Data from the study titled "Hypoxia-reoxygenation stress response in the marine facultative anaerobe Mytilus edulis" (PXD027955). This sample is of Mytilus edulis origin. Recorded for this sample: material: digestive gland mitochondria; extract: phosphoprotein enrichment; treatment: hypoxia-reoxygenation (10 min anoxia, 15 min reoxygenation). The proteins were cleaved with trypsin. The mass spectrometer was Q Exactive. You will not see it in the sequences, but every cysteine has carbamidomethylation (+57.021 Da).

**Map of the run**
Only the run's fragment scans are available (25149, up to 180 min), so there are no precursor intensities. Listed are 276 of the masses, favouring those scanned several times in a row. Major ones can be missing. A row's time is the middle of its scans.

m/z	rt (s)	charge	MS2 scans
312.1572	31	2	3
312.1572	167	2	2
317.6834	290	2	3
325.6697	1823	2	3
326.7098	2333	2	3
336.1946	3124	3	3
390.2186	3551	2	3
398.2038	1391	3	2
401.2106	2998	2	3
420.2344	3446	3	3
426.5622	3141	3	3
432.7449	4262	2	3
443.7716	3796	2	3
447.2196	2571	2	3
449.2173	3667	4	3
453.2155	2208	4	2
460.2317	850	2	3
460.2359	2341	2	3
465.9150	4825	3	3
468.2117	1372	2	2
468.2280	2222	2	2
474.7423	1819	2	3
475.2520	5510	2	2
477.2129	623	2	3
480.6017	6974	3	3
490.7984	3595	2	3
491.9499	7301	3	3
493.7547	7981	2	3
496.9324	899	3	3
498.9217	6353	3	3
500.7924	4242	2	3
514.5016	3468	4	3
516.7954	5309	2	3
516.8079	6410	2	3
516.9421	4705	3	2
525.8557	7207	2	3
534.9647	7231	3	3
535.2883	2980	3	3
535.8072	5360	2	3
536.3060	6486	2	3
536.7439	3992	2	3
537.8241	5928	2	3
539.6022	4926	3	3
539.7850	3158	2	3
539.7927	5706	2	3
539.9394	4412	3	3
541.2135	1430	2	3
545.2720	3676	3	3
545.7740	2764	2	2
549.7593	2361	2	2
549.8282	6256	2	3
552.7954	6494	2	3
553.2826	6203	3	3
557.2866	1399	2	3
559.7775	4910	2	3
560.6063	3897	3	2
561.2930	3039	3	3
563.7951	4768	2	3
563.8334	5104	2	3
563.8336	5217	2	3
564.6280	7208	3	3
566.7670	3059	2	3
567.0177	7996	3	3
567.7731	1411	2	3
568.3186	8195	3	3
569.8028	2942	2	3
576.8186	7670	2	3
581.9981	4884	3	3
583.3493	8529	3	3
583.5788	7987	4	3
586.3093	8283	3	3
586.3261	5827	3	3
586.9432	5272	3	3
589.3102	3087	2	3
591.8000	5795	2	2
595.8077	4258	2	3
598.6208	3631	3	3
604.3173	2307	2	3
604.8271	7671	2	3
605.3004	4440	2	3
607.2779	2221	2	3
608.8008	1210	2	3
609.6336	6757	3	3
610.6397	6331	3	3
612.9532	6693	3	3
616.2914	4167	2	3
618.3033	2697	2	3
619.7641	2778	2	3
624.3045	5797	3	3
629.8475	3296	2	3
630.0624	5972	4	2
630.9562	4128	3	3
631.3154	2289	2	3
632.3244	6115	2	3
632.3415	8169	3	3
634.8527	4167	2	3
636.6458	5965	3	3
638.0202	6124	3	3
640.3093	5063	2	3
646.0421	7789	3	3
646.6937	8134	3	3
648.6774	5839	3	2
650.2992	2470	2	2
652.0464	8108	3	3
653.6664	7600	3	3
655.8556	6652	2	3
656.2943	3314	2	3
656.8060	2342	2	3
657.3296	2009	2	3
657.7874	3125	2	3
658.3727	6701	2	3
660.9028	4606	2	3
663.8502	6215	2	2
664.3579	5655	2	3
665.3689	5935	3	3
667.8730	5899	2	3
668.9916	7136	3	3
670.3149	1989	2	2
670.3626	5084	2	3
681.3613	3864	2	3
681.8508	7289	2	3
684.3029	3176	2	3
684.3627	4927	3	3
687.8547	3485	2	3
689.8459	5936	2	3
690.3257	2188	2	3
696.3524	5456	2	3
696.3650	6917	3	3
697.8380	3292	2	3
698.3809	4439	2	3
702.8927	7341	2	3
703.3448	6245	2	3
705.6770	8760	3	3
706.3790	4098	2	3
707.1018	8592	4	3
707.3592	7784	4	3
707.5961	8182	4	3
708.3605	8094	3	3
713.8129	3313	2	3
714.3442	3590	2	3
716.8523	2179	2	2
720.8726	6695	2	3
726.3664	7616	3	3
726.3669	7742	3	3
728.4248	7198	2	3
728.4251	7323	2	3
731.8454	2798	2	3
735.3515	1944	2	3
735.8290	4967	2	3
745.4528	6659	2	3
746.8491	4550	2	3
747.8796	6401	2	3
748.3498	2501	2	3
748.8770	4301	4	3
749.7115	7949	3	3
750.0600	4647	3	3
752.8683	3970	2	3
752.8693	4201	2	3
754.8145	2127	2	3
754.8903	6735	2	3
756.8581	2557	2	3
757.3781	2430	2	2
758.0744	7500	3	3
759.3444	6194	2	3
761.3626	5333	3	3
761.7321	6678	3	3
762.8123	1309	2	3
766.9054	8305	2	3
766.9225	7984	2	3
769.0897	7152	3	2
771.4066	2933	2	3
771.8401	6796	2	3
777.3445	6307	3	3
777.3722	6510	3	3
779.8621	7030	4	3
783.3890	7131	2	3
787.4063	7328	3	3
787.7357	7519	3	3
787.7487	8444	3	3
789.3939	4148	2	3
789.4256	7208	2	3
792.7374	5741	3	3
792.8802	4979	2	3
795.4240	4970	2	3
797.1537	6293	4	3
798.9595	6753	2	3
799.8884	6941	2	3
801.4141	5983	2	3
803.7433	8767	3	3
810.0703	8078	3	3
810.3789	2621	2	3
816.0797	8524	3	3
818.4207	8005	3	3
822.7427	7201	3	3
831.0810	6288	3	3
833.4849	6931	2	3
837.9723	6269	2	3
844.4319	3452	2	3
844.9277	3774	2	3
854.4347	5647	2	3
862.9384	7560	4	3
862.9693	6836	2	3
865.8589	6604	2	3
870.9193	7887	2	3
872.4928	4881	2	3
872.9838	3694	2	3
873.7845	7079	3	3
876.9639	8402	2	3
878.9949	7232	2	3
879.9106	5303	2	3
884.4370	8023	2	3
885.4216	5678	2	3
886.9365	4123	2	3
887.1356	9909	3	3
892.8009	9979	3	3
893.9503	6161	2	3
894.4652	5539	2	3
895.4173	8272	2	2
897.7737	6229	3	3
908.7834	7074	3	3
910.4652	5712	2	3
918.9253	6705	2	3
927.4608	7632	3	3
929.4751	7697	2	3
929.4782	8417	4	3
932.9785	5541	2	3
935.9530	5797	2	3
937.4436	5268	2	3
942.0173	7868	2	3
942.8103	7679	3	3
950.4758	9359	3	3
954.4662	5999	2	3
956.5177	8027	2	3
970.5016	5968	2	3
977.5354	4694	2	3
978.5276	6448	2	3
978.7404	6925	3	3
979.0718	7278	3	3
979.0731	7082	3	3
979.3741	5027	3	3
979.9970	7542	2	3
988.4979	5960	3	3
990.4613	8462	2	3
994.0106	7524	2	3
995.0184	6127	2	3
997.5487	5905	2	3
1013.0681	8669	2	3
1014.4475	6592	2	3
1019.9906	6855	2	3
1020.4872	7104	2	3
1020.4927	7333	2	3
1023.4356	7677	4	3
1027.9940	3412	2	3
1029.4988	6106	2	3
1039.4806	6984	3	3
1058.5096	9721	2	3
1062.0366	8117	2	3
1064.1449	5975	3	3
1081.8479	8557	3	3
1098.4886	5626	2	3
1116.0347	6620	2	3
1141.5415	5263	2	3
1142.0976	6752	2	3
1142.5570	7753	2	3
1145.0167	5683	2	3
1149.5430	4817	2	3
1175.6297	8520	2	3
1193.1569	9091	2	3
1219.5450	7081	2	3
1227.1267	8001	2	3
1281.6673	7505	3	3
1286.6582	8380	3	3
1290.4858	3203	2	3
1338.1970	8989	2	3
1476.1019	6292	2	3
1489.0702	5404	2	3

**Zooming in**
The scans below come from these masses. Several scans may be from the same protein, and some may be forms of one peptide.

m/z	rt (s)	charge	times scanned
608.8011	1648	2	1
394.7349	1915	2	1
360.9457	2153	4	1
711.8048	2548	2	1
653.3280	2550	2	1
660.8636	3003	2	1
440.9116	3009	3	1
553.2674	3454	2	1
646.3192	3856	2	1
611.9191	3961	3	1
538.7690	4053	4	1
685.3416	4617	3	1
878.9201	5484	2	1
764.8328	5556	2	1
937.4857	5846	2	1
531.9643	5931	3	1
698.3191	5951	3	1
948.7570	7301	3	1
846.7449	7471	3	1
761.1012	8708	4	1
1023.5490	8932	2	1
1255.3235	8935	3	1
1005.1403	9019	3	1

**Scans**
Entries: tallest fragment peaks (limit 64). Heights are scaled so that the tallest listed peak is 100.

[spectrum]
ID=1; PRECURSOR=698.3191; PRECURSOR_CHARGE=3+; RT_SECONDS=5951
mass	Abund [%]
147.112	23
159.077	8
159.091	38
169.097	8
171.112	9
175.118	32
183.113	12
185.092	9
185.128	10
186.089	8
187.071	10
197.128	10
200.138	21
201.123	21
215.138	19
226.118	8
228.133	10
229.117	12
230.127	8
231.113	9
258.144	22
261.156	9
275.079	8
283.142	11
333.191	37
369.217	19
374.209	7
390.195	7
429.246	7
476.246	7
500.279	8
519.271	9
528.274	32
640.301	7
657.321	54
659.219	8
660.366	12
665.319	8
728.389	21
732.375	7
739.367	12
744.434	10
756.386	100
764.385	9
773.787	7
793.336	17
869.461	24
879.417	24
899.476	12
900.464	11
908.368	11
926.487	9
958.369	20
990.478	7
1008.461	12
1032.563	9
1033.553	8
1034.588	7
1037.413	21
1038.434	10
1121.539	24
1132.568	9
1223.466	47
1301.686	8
Peak assignments: 147.11 = y1, 333.19 = y2, 519.27 = y3, 793.34 = y5, 908.37 = y6, 1037.41 = y7, 1223.47 = y9, 528.27 = b5, 657.32 = b6, 756.39 = b7, 869.46 = b8, 926.49 = b9, 169.10 = b2-NH3, 283.14 = b3-H2O, 640.30 = b6-NH3, 739.37 = b7-NH3, 500.28 = a5, 728.39 = a7, 159.08 = int. GE-CO, 171.11 = int. IG, 187.07 = int. GE, 200.14 = int. NI-CO, 201.12 = int. EV-CO, 228.13 = int. NI, 229.12 = int. EV, 275.08 = int. CN, 159.09 = imm(W)
Best match: KGDNIEVIGEEDCNWWK isolated at M+1 (very high, 99%)
From: GRB2 (MEDL_57883, A0A8S3UXG3)

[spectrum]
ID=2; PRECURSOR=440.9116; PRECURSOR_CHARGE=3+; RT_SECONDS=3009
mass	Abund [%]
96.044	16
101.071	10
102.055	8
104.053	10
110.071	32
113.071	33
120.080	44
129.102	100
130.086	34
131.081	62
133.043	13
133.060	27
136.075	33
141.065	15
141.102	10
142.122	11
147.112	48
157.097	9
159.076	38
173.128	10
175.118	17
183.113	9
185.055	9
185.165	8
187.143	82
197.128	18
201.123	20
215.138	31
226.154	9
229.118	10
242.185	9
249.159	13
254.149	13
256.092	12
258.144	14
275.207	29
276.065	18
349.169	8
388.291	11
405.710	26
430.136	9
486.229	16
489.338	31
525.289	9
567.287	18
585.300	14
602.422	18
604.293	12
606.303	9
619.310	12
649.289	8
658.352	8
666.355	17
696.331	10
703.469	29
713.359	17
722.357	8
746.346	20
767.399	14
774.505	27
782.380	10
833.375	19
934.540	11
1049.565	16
Peak assignments: 147.11 = y1, 275.21 = y2, 388.29 = y3, 489.34 = y4, 602.42 = y5, 703.47 = y6, 774.51 = y7, 934.54 = y8, 1049.57 = y9, 525.29 = y9++, 159.08 = b2, 129.10 = y1-H2O, 130.09 = y1-NH3, 141.07 = b2-H2O, 254.15 = b3-H2O, 131.08 = a2, 133.04 = imm(C(cam))
Best match: GTIDCATITIKK (very high, 99%)
From: SLC25A20_29 (MEDL_25541, A0A8S3RPJ2)

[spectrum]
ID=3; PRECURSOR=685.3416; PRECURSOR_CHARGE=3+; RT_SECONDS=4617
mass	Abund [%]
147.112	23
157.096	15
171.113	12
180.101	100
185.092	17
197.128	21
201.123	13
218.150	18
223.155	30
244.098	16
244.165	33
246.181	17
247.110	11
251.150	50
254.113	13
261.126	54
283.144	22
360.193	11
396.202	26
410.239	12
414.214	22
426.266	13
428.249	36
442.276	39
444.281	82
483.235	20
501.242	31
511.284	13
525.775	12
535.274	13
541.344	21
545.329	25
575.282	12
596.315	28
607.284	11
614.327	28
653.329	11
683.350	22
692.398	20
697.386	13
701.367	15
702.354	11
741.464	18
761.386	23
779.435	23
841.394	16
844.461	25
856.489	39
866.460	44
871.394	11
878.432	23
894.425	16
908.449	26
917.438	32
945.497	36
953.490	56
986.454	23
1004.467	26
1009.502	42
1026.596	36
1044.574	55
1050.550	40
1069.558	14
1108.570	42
Peak assignments: 147.11 = y1, 246.18 = y2, 444.28 = y4, 545.33 = y5, 692.40 = y6, 779.44 = y7, 866.46 = y8, 953.49 = y9, 1050.55 = y10, 525.78 = y10++, 251.15 = b2, 414.21 = b3, 501.24 = b4, 614.33 = b5, 701.37 = b6, 917.44 = b8, 1004.47 = b9, 426.27 = y4-H2O, 396.20 = b3-H2O, 483.24 = b4-H2O, 596.32 = b5-H2O, 683.35 = b6-H2O, 986.45 = b9-H2O, 223.16 = a2, 157.10 = int. SP-CO, 185.09 = int. SP, 201.12 = int. SI
Best match: HLYSISTDSPSSSFTPTVK (very high, 99%)
From: Uncharacterized protein (MEDL_56163, A0A8S3UCR0)

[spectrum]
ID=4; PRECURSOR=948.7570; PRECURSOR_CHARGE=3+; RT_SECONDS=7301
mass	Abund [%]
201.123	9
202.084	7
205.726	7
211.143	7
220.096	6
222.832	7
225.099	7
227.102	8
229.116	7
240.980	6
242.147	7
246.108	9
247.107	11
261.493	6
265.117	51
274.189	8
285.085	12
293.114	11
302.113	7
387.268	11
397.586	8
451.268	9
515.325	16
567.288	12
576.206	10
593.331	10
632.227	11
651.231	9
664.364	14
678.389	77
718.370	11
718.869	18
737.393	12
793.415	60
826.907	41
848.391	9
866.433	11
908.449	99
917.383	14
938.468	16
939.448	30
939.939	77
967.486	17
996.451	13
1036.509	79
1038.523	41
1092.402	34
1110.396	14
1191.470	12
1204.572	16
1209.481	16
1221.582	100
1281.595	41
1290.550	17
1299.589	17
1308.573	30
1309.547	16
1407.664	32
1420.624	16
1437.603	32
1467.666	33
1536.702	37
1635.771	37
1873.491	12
Peak assignments: 274.19 = y2, 387.27 = y3, 515.33 = y4, 678.39 = y5, 793.42 = y6, 908.45 = y7, 1036.51 = y8, 1221.58 = y10, 1407.66 = y11, 1536.70 = y12, 1635.77 = y13, 293.11 = b2, 1110.40 = b8, 1209.48 = b9, 1308.57 = b10, 1437.60 = b11, 1204.57 = y10-NH3, 576.21 = b4-H2O, 1092.40 = b8-H2O, 1191.47 = b9-H2O, 1290.55 = b10-H2O, 265.12 = a2, 201.12 = int. VE-CO, 225.10 = int. SH, 229.12 = int. VE, 242.15 = int. QI, 302.11 = int. WD
Best match: EYWDYESHVVEWGQQDDYQIVR (very high, 99%)
From: non-specific serine/threonine protein kinase (MEDL_64038, A0A8S3VCH1)
Probably co-isolated: IGIFGENEATEGLSFTGR (2+, m/z 949.47): 567.29 = y5, 737.39 = y7, 866.43 = y8, 967.49 = y9, 1038.52 = y10, 1467.67 = y14

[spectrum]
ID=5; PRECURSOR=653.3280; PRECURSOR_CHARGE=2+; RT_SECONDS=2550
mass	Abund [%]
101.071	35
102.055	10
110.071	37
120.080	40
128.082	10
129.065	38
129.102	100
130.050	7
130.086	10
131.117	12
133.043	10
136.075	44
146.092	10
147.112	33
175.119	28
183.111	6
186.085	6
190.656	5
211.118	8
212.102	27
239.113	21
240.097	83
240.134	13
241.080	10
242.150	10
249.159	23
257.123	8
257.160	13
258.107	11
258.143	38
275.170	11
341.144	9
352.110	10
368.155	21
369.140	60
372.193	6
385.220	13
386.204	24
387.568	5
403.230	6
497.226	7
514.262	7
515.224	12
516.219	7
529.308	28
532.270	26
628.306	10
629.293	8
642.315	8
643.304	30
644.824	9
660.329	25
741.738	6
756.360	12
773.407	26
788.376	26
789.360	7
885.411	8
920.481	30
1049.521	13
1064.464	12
Peak assignments: 147.11 = y1, 275.17 = y2, 403.23 = y3, 532.27 = y4, 660.33 = y5, 773.41 = y6, 920.48 = y7, 1049.52 = y8, 257.12 = b2, 129.10 = y1-H2O, 130.09 = y1-NH3, 257.16 = y2-H2O, 258.14 = y2-NH3, 385.22 = y3-H2O, 386.20 = y3-NH3, 514.26 = y4-H2O, 642.32 = y5-H2O, 643.30 = y5-NH3, 239.11 = b2-H2O, 240.10 = b2-NH3, 368.16 = b3-H2O, 369.14 = b3-NH3, 515.22 = b4-H2O, 628.31 = b5-H2O, 629.29 = b5-NH3, 756.36 = b6-H2O, 885.41 = b7-H2O, 101.07 = a1, 242.15 = int. LQ, 258.11 = int. QE, 102.06 = imm(E), 120.08 = imm(F)
Best match: QQEFLQEQQK (very high, 99%)
From: histone deacetylase (MEDL_27653, A0A8S3RYE1)

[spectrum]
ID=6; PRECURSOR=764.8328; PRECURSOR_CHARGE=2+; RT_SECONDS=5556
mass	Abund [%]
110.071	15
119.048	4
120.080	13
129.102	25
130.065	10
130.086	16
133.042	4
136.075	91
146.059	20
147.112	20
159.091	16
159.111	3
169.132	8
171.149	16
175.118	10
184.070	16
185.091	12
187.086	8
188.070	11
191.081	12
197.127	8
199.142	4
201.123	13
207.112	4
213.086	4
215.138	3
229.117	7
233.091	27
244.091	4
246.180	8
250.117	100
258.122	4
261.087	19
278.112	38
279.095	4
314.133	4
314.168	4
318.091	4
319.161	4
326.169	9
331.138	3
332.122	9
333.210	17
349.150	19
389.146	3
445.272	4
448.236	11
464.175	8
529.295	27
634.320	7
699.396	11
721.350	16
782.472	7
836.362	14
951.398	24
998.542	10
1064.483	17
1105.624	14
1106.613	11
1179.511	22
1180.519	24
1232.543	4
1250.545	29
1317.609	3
Peak assignments: 147.11 = y1, 246.18 = y2, 333.21 = y3, 448.24 = y4, 634.32 = y5, 721.35 = y6, 951.40 = y8, 1064.48 = y9, 1179.51 = y10, 1250.55 = y11, 278.11 = b2, 349.15 = b3, 464.18 = b4, 129.10 = y1-H2O, 130.09 = y1-NH3, 1232.54 = y11-H2O, 261.09 = b2-NH3, 331.14 = b3-H2O, 332.12 = b3-NH3, 250.12 = a2, 201.12 = int. DI-CO, 229.12 = int. DI, 318.09 = int. DDS, 389.15 = int. DSW, 136.08 = imm(Y), 159.09 = imm(W), 1180.52 = y10 M+1
Best match: NYADIDDSWDSVK isolated at M+1 (very high, 99%)
From: Alpha-galactosidase (MEDL_47623, A0A8S3TMT7)

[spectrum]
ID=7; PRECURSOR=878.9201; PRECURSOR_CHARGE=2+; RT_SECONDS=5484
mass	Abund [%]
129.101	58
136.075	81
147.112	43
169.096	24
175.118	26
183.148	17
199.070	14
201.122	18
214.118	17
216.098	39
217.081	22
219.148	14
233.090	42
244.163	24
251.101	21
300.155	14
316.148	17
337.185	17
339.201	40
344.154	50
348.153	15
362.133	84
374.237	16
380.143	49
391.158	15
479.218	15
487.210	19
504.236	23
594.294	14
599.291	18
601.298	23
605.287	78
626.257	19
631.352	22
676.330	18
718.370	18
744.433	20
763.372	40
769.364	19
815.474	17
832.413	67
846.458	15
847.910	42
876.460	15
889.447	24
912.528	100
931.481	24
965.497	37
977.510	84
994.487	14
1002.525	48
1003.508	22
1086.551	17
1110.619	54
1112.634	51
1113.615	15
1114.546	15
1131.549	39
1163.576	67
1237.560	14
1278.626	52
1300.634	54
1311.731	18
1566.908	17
Peak assignments: 147.11 = y1, 504.24 = y4, 605.29 = y5, 718.37 = y6, 832.41 = y7, 931.48 = y8, 1002.53 = y9, 1131.55 = y10, 1278.63 = y11, 251.10 = b2, 380.14 = b3, 129.10 = y1-H2O, 487.21 = y4-NH3, 233.09 = b2-H2O, 362.13 = b3-H2O, 300.16 = int. EAV, 316.15 = int. SEV, 348.15 = int. FEA, 136.08 = imm(Y)
Best match: YSEVFEAVNITNNEK (very high, 99%)
From: non-specific serine/threonine protein kinase (MEDL_64038, A0A8S3VCH1)

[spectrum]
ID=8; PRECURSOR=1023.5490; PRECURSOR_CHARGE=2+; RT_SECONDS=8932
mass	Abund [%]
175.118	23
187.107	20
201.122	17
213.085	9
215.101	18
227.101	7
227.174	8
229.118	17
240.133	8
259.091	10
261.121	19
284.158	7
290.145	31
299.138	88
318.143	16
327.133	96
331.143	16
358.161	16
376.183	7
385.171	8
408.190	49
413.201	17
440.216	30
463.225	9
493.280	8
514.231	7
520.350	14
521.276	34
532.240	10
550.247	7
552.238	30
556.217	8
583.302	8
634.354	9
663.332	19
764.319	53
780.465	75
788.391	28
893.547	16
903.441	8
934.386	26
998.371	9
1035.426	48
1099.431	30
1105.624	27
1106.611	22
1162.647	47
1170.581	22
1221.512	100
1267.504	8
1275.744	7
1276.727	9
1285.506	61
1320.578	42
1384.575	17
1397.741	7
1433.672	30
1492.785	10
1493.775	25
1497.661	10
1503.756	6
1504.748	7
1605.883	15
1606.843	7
Peak assignments: 520.35 = y4, 780.47 = y6, 893.55 = y7, 1105.62 = y9, 1162.65 = y10, 1275.74 = y11, 1492.79 = y13, 1605.88 = y14, 327.13 = b2, 440.22 = b3, 299.14 = a2, 331.14 = int. LGC, 408.19 = int. PYF, 521.28 = int. IPYF, 634.35 = int. PYFIL
Best match: YYILGCLGPDIPYFILK isolated at M+1 (very high, 99%)
From: Uncharacterized protein (MEDL_56163, A0A8S3UCR0)

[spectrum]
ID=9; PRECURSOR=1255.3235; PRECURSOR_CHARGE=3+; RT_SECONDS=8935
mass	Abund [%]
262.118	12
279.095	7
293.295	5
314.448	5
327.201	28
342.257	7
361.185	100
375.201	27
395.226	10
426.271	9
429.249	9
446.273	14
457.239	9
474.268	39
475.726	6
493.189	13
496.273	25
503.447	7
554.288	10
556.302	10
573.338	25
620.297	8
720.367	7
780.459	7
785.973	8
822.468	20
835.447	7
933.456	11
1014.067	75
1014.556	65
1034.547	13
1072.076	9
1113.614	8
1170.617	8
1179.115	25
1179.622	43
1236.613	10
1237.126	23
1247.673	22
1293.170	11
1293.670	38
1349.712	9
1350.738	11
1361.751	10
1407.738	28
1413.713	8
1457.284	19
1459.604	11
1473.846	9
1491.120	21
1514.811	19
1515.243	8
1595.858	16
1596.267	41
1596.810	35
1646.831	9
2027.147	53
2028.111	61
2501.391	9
Peak assignments: 395.23 = y3, 496.27 = y4, 822.47 = y7, 1034.55 = y9, 1247.67 = y11, 1473.85 = y13, 2028.11 = y18, 1014.56 = y18++, 1072.08 = y19++, 1179.62 = y21++, 1237.13 = y22++, 1293.67 = y23++, 1407.74 = y25++, 361.19 = b3, 474.27 = b4, 573.34 = b5, 1170.62 = y21-H2O++, 457.24 = b4-NH3, 933.46 = b8-NH3, 446.27 = a4, 262.12 = int. FN, 279.10 = int. YD, 327.20 = int. NLV, 375.20 = int. FNL, 493.19 = int. YDVD
Best match: VFNLVYDVDLLDSQDPTN(deam)LQLLGRPDLNVTFTK (low, 60%); VFNLVYDVDLLDSQDPTNLQ(deam)LLGRPDLNVTFTK (very low, 30%)
Same sequence; the site is what is uncertain.
From: glycogenin glucosyltransferase (MEDL_15825, A0A8S3R298)

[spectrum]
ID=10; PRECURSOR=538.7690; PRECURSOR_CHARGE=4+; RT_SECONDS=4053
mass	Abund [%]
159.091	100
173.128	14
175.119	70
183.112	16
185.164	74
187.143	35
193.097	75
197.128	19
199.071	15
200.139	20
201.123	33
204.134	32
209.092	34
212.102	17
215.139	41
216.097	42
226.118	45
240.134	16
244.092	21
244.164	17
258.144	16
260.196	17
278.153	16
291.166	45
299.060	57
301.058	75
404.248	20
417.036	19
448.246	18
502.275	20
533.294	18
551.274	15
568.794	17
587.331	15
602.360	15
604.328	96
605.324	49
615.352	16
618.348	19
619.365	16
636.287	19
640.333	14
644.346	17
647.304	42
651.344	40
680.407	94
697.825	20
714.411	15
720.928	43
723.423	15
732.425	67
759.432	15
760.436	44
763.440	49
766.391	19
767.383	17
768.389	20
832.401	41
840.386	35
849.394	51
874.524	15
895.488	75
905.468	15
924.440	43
Peak assignments: 204.13 = y2, 291.17 = y3, 404.25 = y4, 533.29 = y5, 604.33 = y6, 732.43 = y7, 895.49 = y8, 448.25 = y8++, 647.30 = y16+++, 258.14 = y5-H2O++, 714.41 = y7-H2O, 840.39 = y14-H2O++, 185.16 = a2, 159.09 = imm(W)
Best match: VINKEEDENWYKAELSGK (very high, 99%)
From: GRB2 (MEDL_57883, A0A8S3UXG3)

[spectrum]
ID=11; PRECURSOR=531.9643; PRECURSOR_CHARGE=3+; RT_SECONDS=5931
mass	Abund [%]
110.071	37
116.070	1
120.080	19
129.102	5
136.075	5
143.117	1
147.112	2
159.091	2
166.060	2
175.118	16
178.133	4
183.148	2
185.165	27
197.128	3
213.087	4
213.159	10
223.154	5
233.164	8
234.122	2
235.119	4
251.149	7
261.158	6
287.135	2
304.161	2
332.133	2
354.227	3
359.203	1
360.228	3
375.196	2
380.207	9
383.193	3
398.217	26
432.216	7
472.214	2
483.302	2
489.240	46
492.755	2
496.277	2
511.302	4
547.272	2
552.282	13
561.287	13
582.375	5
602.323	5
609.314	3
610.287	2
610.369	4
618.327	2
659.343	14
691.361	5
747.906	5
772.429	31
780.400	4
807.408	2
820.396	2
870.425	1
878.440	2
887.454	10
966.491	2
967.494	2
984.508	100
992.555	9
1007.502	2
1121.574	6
Peak assignments: 175.12 = y1, 304.16 = y2, 375.20 = y3, 432.22 = y4, 489.24 = y5, 602.32 = y6, 659.34 = y7, 772.43 = y8, 887.45 = y9, 984.51 = y10, 492.76 = y10++, 1121.57 = y11, 561.29 = y11++, 691.36 = y13++, 747.91 = y14++, 213.16 = b2, 360.23 = b3, 610.37 = b5, 992.56 = b9, 287.14 = y2-NH3, 472.21 = y5-NH3, 870.43 = y9-NH3, 966.49 = y10-H2O, 967.49 = y10-NH3, 552.28 = y11-H2O++, 609.31 = y12-NH3++, 185.17 = a2, 582.38 = a5, 213.09 = int. PD, 223.15 = int. LH-CO, 233.16 = int. LF-CO, 235.12 = int. HP, 251.15 = int. LH, 261.16 = int. LF, 383.19 = int. PDLG, 398.22 = int. FLH, 496.28 = int. PDLGI, 511.30 = int. LFLH, 110.07 = imm(H), 120.08 = imm(F)
Best match: VLFLHPDLGIGGAER (very high, 99%)
From: Alpha-1,3/1,6-mannosyltransferase ALG2 (MEDL_6195, A0A8S3Q3J8)

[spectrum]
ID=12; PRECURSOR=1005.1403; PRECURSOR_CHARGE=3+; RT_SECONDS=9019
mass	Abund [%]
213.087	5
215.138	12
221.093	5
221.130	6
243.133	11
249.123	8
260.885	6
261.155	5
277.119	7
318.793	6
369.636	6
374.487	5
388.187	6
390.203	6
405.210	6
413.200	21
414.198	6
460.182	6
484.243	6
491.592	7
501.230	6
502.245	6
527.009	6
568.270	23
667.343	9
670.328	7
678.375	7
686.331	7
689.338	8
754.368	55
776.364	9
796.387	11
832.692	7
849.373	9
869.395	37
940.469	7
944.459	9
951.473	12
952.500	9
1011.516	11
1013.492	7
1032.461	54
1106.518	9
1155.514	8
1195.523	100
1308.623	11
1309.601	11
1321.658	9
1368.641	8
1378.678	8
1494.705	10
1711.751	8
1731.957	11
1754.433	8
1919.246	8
Peak assignments: 405.21 = y3, 568.27 = y4, 667.34 = y5, 754.37 = y6, 869.40 = y7, 1032.46 = y8, 1195.52 = y9, 1308.62 = y10, 1494.71 = y11, 243.13 = b2, 390.20 = b3, 849.37 = b7, 1106.52 = b10, 388.19 = y3-NH3, 501.23 = b4-H2O, 215.14 = a2, 249.12 = int. FE-CO, 277.12 = int. FE, 413.20 = int. PVTD, 460.18 = int. ECGI
Best match: ELFECGISVAPVTDWLYYDSVYTER isolated at M+1 (very high, 99%)
From: Uncharacterized protein (MEDL_56163, A0A8S3UCR0)

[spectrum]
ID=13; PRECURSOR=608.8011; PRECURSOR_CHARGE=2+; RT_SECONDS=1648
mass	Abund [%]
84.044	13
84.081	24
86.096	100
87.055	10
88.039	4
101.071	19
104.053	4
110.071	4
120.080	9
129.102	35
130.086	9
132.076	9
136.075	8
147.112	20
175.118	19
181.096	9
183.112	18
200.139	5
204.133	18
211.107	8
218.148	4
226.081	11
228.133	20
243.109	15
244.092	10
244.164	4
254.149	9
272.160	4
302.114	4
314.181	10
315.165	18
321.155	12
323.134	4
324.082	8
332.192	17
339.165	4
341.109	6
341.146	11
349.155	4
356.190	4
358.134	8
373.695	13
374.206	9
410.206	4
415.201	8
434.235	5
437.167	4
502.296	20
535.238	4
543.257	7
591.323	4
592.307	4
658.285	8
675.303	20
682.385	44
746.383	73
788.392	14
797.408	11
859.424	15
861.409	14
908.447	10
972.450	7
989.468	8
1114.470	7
Peak assignments: 147.11 = y1, 204.13 = y2, 332.19 = y3, 502.30 = y5, 746.38 = y7, 373.70 = y7++, 861.41 = y8, 989.47 = y9, 228.13 = b2, 356.19 = b3, 129.10 = y1-H2O, 130.09 = y1-NH3, 314.18 = y3-H2O, 315.17 = y3-NH3, 682.39 = y7-CH4SO, 797.41 = y8-CH4SO, 972.45 = y9-NH3, 543.26 = y10-H2O++, 211.11 = b2-NH3, 339.17 = b3-NH3, 200.14 = a2, 243.11 = int. NQ, 244.09 = int. QD, 302.11 = int. PM(ox)G, 341.15 = int. QDP, 358.13 = int. NQD, 415.20 = int. PM(ox)GI, 84.04 = imm(Q-NH3), 84.08 = imm(K-NH3), 86.10 = imm(L/I), 87.06 = imm(N), 88.04 = imm(D), 101.07 = imm(Q), 104.05 = imm(M)
Best match: INQDPM(ox)GIQGK (very high, 99%)
From: Alpha-galactosidase (MEDL_47623, A0A8S3TMT7)

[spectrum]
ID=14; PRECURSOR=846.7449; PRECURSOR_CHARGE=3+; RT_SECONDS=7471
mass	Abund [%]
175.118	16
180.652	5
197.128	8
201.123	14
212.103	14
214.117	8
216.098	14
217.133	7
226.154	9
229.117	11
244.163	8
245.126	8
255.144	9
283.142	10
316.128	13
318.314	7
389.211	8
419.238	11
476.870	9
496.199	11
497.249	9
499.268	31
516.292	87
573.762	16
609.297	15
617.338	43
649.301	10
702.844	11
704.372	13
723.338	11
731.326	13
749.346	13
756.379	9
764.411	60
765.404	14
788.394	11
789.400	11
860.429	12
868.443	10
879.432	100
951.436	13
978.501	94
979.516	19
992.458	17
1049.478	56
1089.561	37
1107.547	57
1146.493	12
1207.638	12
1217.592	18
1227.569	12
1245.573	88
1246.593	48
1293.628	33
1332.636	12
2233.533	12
Peak assignments: 175.12 = y1, 419.24 = y3, 516.29 = y4, 617.34 = y5, 764.41 = y6, 879.43 = y7, 978.50 = y8, 1107.55 = y9, 1293.63 = y10, 197.13 = b2, 497.25 = b4, 723.34 = b6, 1049.48 = b10, 573.76 = b11++, 1245.57 = b12, 499.27 = y4-NH3, 1227.57 = b12-H2O, 1217.59 = a12, 201.12 = int. EV-CO, 217.13 = int. PF-CO, 229.12 = int. EV, 245.13 = int. PF, 316.13 = int. WE, 496.20 = int. PEGPD
Best match: VPYHPEGPDGPVWEVDFTPPFR (very high, 99%)
From: Lysine--tRNA ligase (MEDL_31504, A0A8S3SBV5)

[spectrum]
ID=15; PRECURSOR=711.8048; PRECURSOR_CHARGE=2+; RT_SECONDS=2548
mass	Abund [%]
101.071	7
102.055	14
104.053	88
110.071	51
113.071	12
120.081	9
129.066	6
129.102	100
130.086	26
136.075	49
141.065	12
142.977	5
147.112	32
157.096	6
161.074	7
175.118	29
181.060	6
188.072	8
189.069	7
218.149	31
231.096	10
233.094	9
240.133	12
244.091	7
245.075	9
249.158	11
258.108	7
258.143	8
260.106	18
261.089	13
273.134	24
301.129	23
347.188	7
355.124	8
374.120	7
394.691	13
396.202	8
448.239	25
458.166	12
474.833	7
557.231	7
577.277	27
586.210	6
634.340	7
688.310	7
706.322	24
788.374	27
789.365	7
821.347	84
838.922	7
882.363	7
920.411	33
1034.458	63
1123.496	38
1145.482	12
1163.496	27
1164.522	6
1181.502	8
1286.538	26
Peak assignments: 147.11 = y1, 218.15 = y2, 347.19 = y3, 448.24 = y4, 577.28 = y5, 706.32 = y6, 821.35 = y7, 920.41 = y8, 1034.46 = y9, 1163.50 = y10, 129.07 = b2, 260.11 = b3, 129.10 = y1-H2O, 130.09 = y1-NH3, 688.31 = y6-H2O, 1145.48 = y10-H2O, 101.07 = a2, 161.07 = int. GM-CO, 189.07 = int. GM, 231.10 = int. ET, 233.09 = int. ME-CO, 244.09 = int. EN, 245.08 = int. DE, 261.09 = int. ME, 374.12 = int. DEE, 102.06 = imm(E), 104.05 = imm(M)
Best match: AGMENVDEETEAK (very high, 99%)
From: histone deacetylase (MEDL_27653, A0A8S3RYE1)

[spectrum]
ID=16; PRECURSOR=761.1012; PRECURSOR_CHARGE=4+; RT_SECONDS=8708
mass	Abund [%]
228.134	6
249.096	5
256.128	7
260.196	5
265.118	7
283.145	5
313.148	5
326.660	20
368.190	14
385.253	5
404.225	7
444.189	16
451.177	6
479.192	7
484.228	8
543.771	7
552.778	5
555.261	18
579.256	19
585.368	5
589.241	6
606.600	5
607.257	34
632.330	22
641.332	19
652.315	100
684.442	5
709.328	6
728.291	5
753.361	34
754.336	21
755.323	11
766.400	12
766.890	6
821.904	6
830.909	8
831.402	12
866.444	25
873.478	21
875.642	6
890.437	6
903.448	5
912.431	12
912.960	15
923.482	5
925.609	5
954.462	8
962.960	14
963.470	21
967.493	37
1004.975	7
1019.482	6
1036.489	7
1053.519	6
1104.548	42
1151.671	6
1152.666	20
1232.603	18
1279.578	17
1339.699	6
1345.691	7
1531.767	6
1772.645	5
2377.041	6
Peak assignments: 484.23 = y4, 555.26 = y5, 652.32 = y6, 326.66 = y6++, 753.36 = y7, 866.44 = y8, 967.49 = y9, 1104.55 = y10, 552.78 = y10++, 1232.60 = y11, 1345.69 = y12, 1531.77 = y13, 830.91 = y14++, 912.43 = y15++, 962.96 = y16++, 1036.49 = y17++, 543.77 = y10-H2O++, 821.90 = y14-H2O++, 256.13 = int. PAS, 265.12 = int. TY, 313.15 = int. PASG, 444.19 = int. PASGM, 479.19 = int. YEW, 963.47 = y16++ M+1
Best match: DVPASGMYFM(ox)TYEWLQHTLTPAGHDR isolated at M+2 (high, 85%); DVPASGM(ox)YFMTYEWLQHTLTPAGHDR isolated at M+2 (very low, 15%)
Same sequence; the site is what is uncertain.
From: SLC25A20_29 (MEDL_25541, A0A8S3RPJ2)

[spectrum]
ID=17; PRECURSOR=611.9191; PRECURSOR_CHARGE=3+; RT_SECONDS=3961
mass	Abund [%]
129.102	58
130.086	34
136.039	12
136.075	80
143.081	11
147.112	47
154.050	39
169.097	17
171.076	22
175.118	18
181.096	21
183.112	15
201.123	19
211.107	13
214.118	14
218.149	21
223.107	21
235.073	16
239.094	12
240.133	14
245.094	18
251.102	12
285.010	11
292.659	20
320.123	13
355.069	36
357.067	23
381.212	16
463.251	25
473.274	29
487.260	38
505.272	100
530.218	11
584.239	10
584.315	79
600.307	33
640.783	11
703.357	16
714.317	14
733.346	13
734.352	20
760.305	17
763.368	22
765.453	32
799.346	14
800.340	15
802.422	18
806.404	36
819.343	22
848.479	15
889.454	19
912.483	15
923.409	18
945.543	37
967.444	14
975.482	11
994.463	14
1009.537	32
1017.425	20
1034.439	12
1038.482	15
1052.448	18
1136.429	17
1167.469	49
Peak assignments: 147.11 = y1, 218.15 = y2, 463.25 = y5, 600.31 = y6, 763.37 = y7, 923.41 = y8, 1052.45 = y9, 1167.47 = y10, 584.24 = y10++, 640.78 = y11++, 714.32 = y12++, 800.34 = y14++, 235.07 = b2, 129.10 = y1-H2O, 130.09 = y1-NH3, 201.12 = y2-NH3, 1034.44 = y9-H2O, 171.08 = b2-CH4SO, 320.12 = int. GDF, 136.08 = imm(Y)
Best match: SM(ox)GDFLDECYHGTSAK (very high, 99%)
From: Uncharacterized protein (MEDL_56163, A0A8S3UCR0)

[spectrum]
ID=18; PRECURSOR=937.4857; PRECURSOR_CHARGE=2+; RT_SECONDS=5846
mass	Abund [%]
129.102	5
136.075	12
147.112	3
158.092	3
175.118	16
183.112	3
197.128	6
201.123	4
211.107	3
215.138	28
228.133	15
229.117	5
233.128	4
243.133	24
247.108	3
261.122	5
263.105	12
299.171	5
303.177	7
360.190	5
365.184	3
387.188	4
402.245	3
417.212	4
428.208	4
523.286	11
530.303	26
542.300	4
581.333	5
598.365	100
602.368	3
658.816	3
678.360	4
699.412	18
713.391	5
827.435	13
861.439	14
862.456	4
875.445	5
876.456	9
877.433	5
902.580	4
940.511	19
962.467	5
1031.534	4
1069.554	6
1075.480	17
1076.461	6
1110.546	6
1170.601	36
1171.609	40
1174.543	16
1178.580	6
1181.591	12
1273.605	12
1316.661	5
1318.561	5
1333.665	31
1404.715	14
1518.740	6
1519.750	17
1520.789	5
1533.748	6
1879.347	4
Peak assignments: 175.12 = y1, 303.18 = y2, 402.25 = y3, 598.37 = y5, 713.39 = y6, 827.44 = y7, 940.51 = y8, 1069.55 = y9, 1170.60 = y10, 1333.67 = y11, 1404.72 = y12, 1518.74 = y13, 243.13 = b2, 158.09 = y1-NH3, 581.33 = y5-NH3, 658.82 = y11-NH3++, 523.29 = b5-H2O, 215.14 = a2, 197.13 = int. PV, 228.13 = int. IN, 299.17 = int. INA, 136.08 = imm(Y), 1171.61 = y10 M+1
Best match: EIINAYTELNDPVVQR (very high, 99%)
From: Lysine--tRNA ligase (MEDL_31504, A0A8S3SBV5)

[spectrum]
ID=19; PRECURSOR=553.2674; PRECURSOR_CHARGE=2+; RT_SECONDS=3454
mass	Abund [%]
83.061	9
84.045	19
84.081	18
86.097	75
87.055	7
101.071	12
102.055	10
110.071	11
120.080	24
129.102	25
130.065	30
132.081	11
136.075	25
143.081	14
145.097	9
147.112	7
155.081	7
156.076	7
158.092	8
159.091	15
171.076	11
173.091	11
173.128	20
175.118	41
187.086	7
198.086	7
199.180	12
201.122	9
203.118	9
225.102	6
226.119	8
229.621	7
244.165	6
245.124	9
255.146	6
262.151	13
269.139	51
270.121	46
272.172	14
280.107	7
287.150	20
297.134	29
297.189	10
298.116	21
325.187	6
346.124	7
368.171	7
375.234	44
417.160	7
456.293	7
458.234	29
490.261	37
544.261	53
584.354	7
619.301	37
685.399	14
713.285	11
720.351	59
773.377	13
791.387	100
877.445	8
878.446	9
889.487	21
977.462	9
Peak assignments: 175.12 = y1, 262.15 = y2, 375.23 = y3, 490.26 = y4, 619.30 = y5, 720.35 = y6, 791.39 = y7, 977.46 = y8, 158.09 = y1-NH3, 245.12 = y2-NH3, 773.38 = y7-H2O, 297.13 = b2-H2O, 298.12 = b2-NH3, 368.17 = b3-H2O, 713.29 = b6-H2O, 101.07 = a1, 287.15 = a2, 544.26 = p-H2O++, 145.10 = int. AT-CO, 155.08 = int. AT-H2O, 173.09 = int. AT, 173.13 = int. IS-CO, 201.12 = int. IS, 346.12 = int. TED, 417.16 = int. ATED, 84.05 = imm(E-H2O), 86.10 = imm(L/I), 102.06 = imm(E), 159.09 = imm(W)
Best match: QWATEDISR (very high, 99%)
From: glycogenin glucosyltransferase (MEDL_15825, A0A8S3R298)

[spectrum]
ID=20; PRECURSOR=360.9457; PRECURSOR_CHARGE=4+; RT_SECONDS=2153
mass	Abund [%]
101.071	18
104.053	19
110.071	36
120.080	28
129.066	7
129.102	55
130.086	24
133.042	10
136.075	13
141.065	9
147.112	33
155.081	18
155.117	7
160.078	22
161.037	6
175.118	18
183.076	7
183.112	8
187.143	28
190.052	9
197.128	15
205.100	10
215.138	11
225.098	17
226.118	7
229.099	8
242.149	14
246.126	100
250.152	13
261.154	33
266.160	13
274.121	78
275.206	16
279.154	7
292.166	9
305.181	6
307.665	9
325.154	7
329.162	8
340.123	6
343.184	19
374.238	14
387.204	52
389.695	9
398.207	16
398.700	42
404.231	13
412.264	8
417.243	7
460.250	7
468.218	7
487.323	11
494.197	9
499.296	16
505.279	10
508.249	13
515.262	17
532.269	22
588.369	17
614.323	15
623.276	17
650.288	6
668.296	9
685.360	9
Peak assignments: 147.11 = y1, 275.21 = y2, 412.26 = y3, 499.30 = y4, 250.15 = y4++, 614.32 = y5, 307.67 = y5++, 685.36 = y6, 343.18 = y6++, 274.12 = b2, 387.20 = b3, 515.26 = b4, 129.10 = y1-H2O, 130.09 = y1-NH3, 398.21 = y7-H2O++, 398.70 = y7-NH3++, 133.04 = a1, 246.13 = a2, 225.10 = int. SH, 242.15 = int. LQ, 266.16 = int. HK, 340.12 = int. DSH, 468.22 = int. DSHK, 101.07 = imm(Q), 110.07 = imm(H)
Best match: CLLQIQADSHKK (very high, 99%)
From: SLC25A20_29 (MEDL_25541, A0A8S3RPJ2)

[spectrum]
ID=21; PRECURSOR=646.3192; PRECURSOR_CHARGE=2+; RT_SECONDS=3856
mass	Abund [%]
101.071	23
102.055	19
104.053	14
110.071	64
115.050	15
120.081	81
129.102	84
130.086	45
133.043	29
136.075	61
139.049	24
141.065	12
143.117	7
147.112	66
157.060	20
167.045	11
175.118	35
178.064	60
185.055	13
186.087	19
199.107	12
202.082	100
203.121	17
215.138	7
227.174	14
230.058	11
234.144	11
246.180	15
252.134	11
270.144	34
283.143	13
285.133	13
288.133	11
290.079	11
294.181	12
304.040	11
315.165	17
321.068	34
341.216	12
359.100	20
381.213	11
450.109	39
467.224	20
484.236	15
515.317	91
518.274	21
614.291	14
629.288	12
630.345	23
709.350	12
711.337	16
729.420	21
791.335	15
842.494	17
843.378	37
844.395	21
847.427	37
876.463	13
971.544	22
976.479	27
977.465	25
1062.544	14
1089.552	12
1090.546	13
Peak assignments: 147.11 = y1, 234.14 = y2, 381.21 = y3, 518.27 = y4, 847.43 = y7, 976.48 = y8, 1089.55 = y9, 202.08 = b2, 315.17 = b3, 129.10 = y1-H2O, 130.09 = y1-NH3, 185.06 = b2-NH3, 467.22 = int. TDLH, 102.06 = imm(E), 110.07 = imm(H), 120.08 = imm(F), 1090.55 = y9 M+1
Best match: SNLETDLHFSK isolated at M+1 (very high, 99%)
From: SLC37A1_2 (MEDL_52844, A0A8S3UAH7)

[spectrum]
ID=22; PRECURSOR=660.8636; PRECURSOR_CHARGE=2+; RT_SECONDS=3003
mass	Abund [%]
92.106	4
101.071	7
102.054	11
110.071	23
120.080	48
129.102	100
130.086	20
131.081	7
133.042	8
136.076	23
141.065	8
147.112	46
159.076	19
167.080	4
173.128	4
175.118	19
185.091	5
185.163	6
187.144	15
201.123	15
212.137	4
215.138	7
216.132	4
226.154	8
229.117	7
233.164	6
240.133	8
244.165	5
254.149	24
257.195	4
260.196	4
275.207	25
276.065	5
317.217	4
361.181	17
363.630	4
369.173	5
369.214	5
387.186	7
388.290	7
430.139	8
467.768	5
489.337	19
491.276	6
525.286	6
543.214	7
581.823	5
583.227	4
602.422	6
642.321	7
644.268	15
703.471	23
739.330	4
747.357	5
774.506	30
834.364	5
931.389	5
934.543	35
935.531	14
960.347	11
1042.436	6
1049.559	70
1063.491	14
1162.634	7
Same neutral mass as scan 2, in a different charge state and at about the same time. Recurring here: that scan's y3, y4, y5, y6, y7, y8, y9 and y9++.
Peak assignments: 147.11 = y1, 275.21 = y2, 388.29 = y3, 489.34 = y4, 602.42 = y5, 703.47 = y6, 774.51 = y7, 934.54 = y8, 467.77 = y8++, 1049.56 = y9, 525.29 = y9++, 1162.63 = y10, 581.82 = y10++, 159.08 = b2, 387.19 = b4, 129.10 = y1-H2O, 130.09 = y1-NH3, 257.20 = y2-H2O, 141.07 = b2-H2O, 254.15 = b3-H2O, 369.17 = b4-H2O, 131.08 = a2, 244.17 = a3, 187.14 = int. TI-CO, 201.12 = int. ID-CO, 215.14 = int. TI, 229.12 = int. ID, 276.07 = int. DC, 133.04 = imm(C(cam))
Best match: GTIDCATITIKK (very high, 99%)
From: SLC25A20_29 (MEDL_25541, A0A8S3RPJ2)

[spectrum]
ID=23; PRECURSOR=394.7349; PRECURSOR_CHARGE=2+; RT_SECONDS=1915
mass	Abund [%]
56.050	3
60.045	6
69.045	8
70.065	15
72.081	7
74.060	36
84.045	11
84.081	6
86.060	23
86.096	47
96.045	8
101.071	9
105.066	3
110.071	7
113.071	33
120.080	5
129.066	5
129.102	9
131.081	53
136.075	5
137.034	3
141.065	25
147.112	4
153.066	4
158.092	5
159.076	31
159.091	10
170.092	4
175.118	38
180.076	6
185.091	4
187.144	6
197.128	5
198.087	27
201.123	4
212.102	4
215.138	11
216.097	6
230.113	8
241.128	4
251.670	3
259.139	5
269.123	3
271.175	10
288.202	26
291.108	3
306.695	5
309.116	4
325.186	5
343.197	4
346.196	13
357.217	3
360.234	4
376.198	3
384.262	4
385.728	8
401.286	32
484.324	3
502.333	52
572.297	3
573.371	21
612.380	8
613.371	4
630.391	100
Peak assignments: 175.12 = y1, 288.20 = y2, 401.29 = y3, 502.33 = y4, 251.67 = y4++, 573.37 = y5, 630.39 = y6, 159.08 = b2, 216.10 = b3, 158.09 = y1-NH3, 271.18 = y2-NH3, 384.26 = y3-NH3, 484.32 = y4-H2O, 612.38 = y6-H2O, 306.70 = y6-H2O++, 357.22 = y7-H2O++, 141.07 = b2-H2O, 198.09 = b3-H2O, 269.12 = b4-H2O, 131.08 = a2, 385.73 = p-H2O++, 101.07 = int. GA-CO, 129.07 = int. GA, 187.14 = int. TL-CO, 197.13 = int. TL-H2O, 212.10 = int. TGA-H2O, 215.14 = int. TL, 230.11 = int. TGA, 343.20 = int. GATL, 74.06 = imm(T), 86.10 = imm(L/I)
Best match: GTGATLLR (very high, 99%)
From: SLC25A20_29 (MEDL_25541, A0A8S3RPJ2)

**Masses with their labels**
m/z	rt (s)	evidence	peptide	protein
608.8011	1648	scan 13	INQDPM(ox)GIQGK	Alpha-galactosidase (A0A8S3TMT7)
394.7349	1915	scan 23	GTGATLLR	SLC25A20_29 (A0A8S3RPJ2)
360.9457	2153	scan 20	CLLQIQADSHKK	SLC25A20_29 (A0A8S3RPJ2)
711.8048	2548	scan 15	AGMENVDEETEAK	histone deacetylase (A0A8S3RYE1)
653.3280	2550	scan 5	QQEFLQEQQK	histone deacetylase (A0A8S3RYE1)
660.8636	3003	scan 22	GTIDCATITIKK	SLC25A20_29 (A0A8S3RPJ2)
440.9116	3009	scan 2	GTIDCATITIKK	SLC25A20_29 (A0A8S3RPJ2)
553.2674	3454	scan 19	QWATEDISR	glycogenin glucosyltransferase (A0A8S3R298)
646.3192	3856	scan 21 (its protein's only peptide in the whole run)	SNLETDLHFSK isolated at M+1	SLC37A1_2 (A0A8S3UAH7) (rests on one peptide)
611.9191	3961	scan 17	SM(ox)GDFLDECYHGTSAK	Uncharacterized protein (A0A8S3UCR0)
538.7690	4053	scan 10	VINKEEDENWYKAELSGK	GRB2 (A0A8S3UXG3)
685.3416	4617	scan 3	HLYSISTDSPSSSFTPTVK	Uncharacterized protein (A0A8S3UCR0)
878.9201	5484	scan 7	YSEVFEAVNITNNEK	non-specific serine/threonine protein kinase (A0A8S3VCH1)
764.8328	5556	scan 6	NYADIDDSWDSVK isolated at M+1	Alpha-galactosidase (A0A8S3TMT7)
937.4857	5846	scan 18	EIINAYTELNDPVVQR	Lysine--tRNA ligase (A0A8S3SBV5)
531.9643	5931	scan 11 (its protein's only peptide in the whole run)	VLFLHPDLGIGGAER	Alpha-1,3/1,6-mannosyltransferase ALG2 (A0A8S3Q3J8) (rests on one peptide)
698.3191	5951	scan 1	KGDNIEVIGEEDCNWWK isolated at M+1	GRB2 (A0A8S3UXG3)
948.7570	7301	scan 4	EYWDYESHVVEWGQQDDYQIVR	non-specific serine/threonine protein kinase (A0A8S3VCH1)
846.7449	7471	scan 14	VPYHPEGPDGPVWEVDFTPPFR	Lysine--tRNA ligase (A0A8S3SBV5)
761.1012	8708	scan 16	DVPASGMYFM(ox)TYEWLQHTLTPAGHDR isolated at M+2 (site uncertain)	SLC25A20_29 (A0A8S3RPJ2)
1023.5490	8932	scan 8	YYILGCLGPDIPYFILK isolated at M+1	Uncharacterized protein (A0A8S3UCR0)
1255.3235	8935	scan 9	VFNLVYDVDLLDSQDPTN(deam)LQLLGRPDLNVTFTK (site uncertain)	glycogenin glucosyltransferase (A0A8S3R298)
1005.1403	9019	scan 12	ELFECGISVAPVTDWLYYDSVYTER isolated at M+1	Uncharacterized protein (A0A8S3UCR0)

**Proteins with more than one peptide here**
- Scans 1 and 10: 2 peptides of GRB2 (MEDL_57883, A0A8S3UXG3). These scans cover residues 27-44 and 184-200 of its 218 residues.
- Scans 2, 16, 20, 22 and 23: 4 peptides of SLC25A20_29 (MEDL_25541, A0A8S3RPJ2). These scans cover residues 51-62, 133-144 and 168-201 of its 298 residues.
- Scans 3, 8, 12 and 17: 4 peptides of Uncharacterized protein (MEDL_56163, A0A8S3UCR0). These scans cover residues 418-436, 459-475, 640-664 and 747-762 of its 782 residues.
- Scans 4 and 7: 2 peptides of non-specific serine/threonine protein kinase (MEDL_64038, A0A8S3VCH1). These scans cover residues 20-41 and 48-62 of its 388 residues.
- Scans 5 and 15: 2 peptides of histone deacetylase (MEDL_27653, A0A8S3RYE1). These scans cover residues 139-148 and 478-490 of its 680 residues.
- Scans 6 and 13: 2 peptides of Alpha-galactosidase (MEDL_47623, A0A8S3TMT7). These scans cover residues 153-165 and 244-254 of its 343 residues.
- Scans 9 and 19: 2 peptides of glycogenin glucosyltransferase (MEDL_15825, A0A8S3R298). These scans cover residues 58-90 and 177-185 of its 781 residues.
- Scans 14 and 18: 2 peptides of Lysine--tRNA ligase (MEDL_31504, A0A8S3SBV5). These scans cover residues 422-443 and 545-560 of its 752 residues.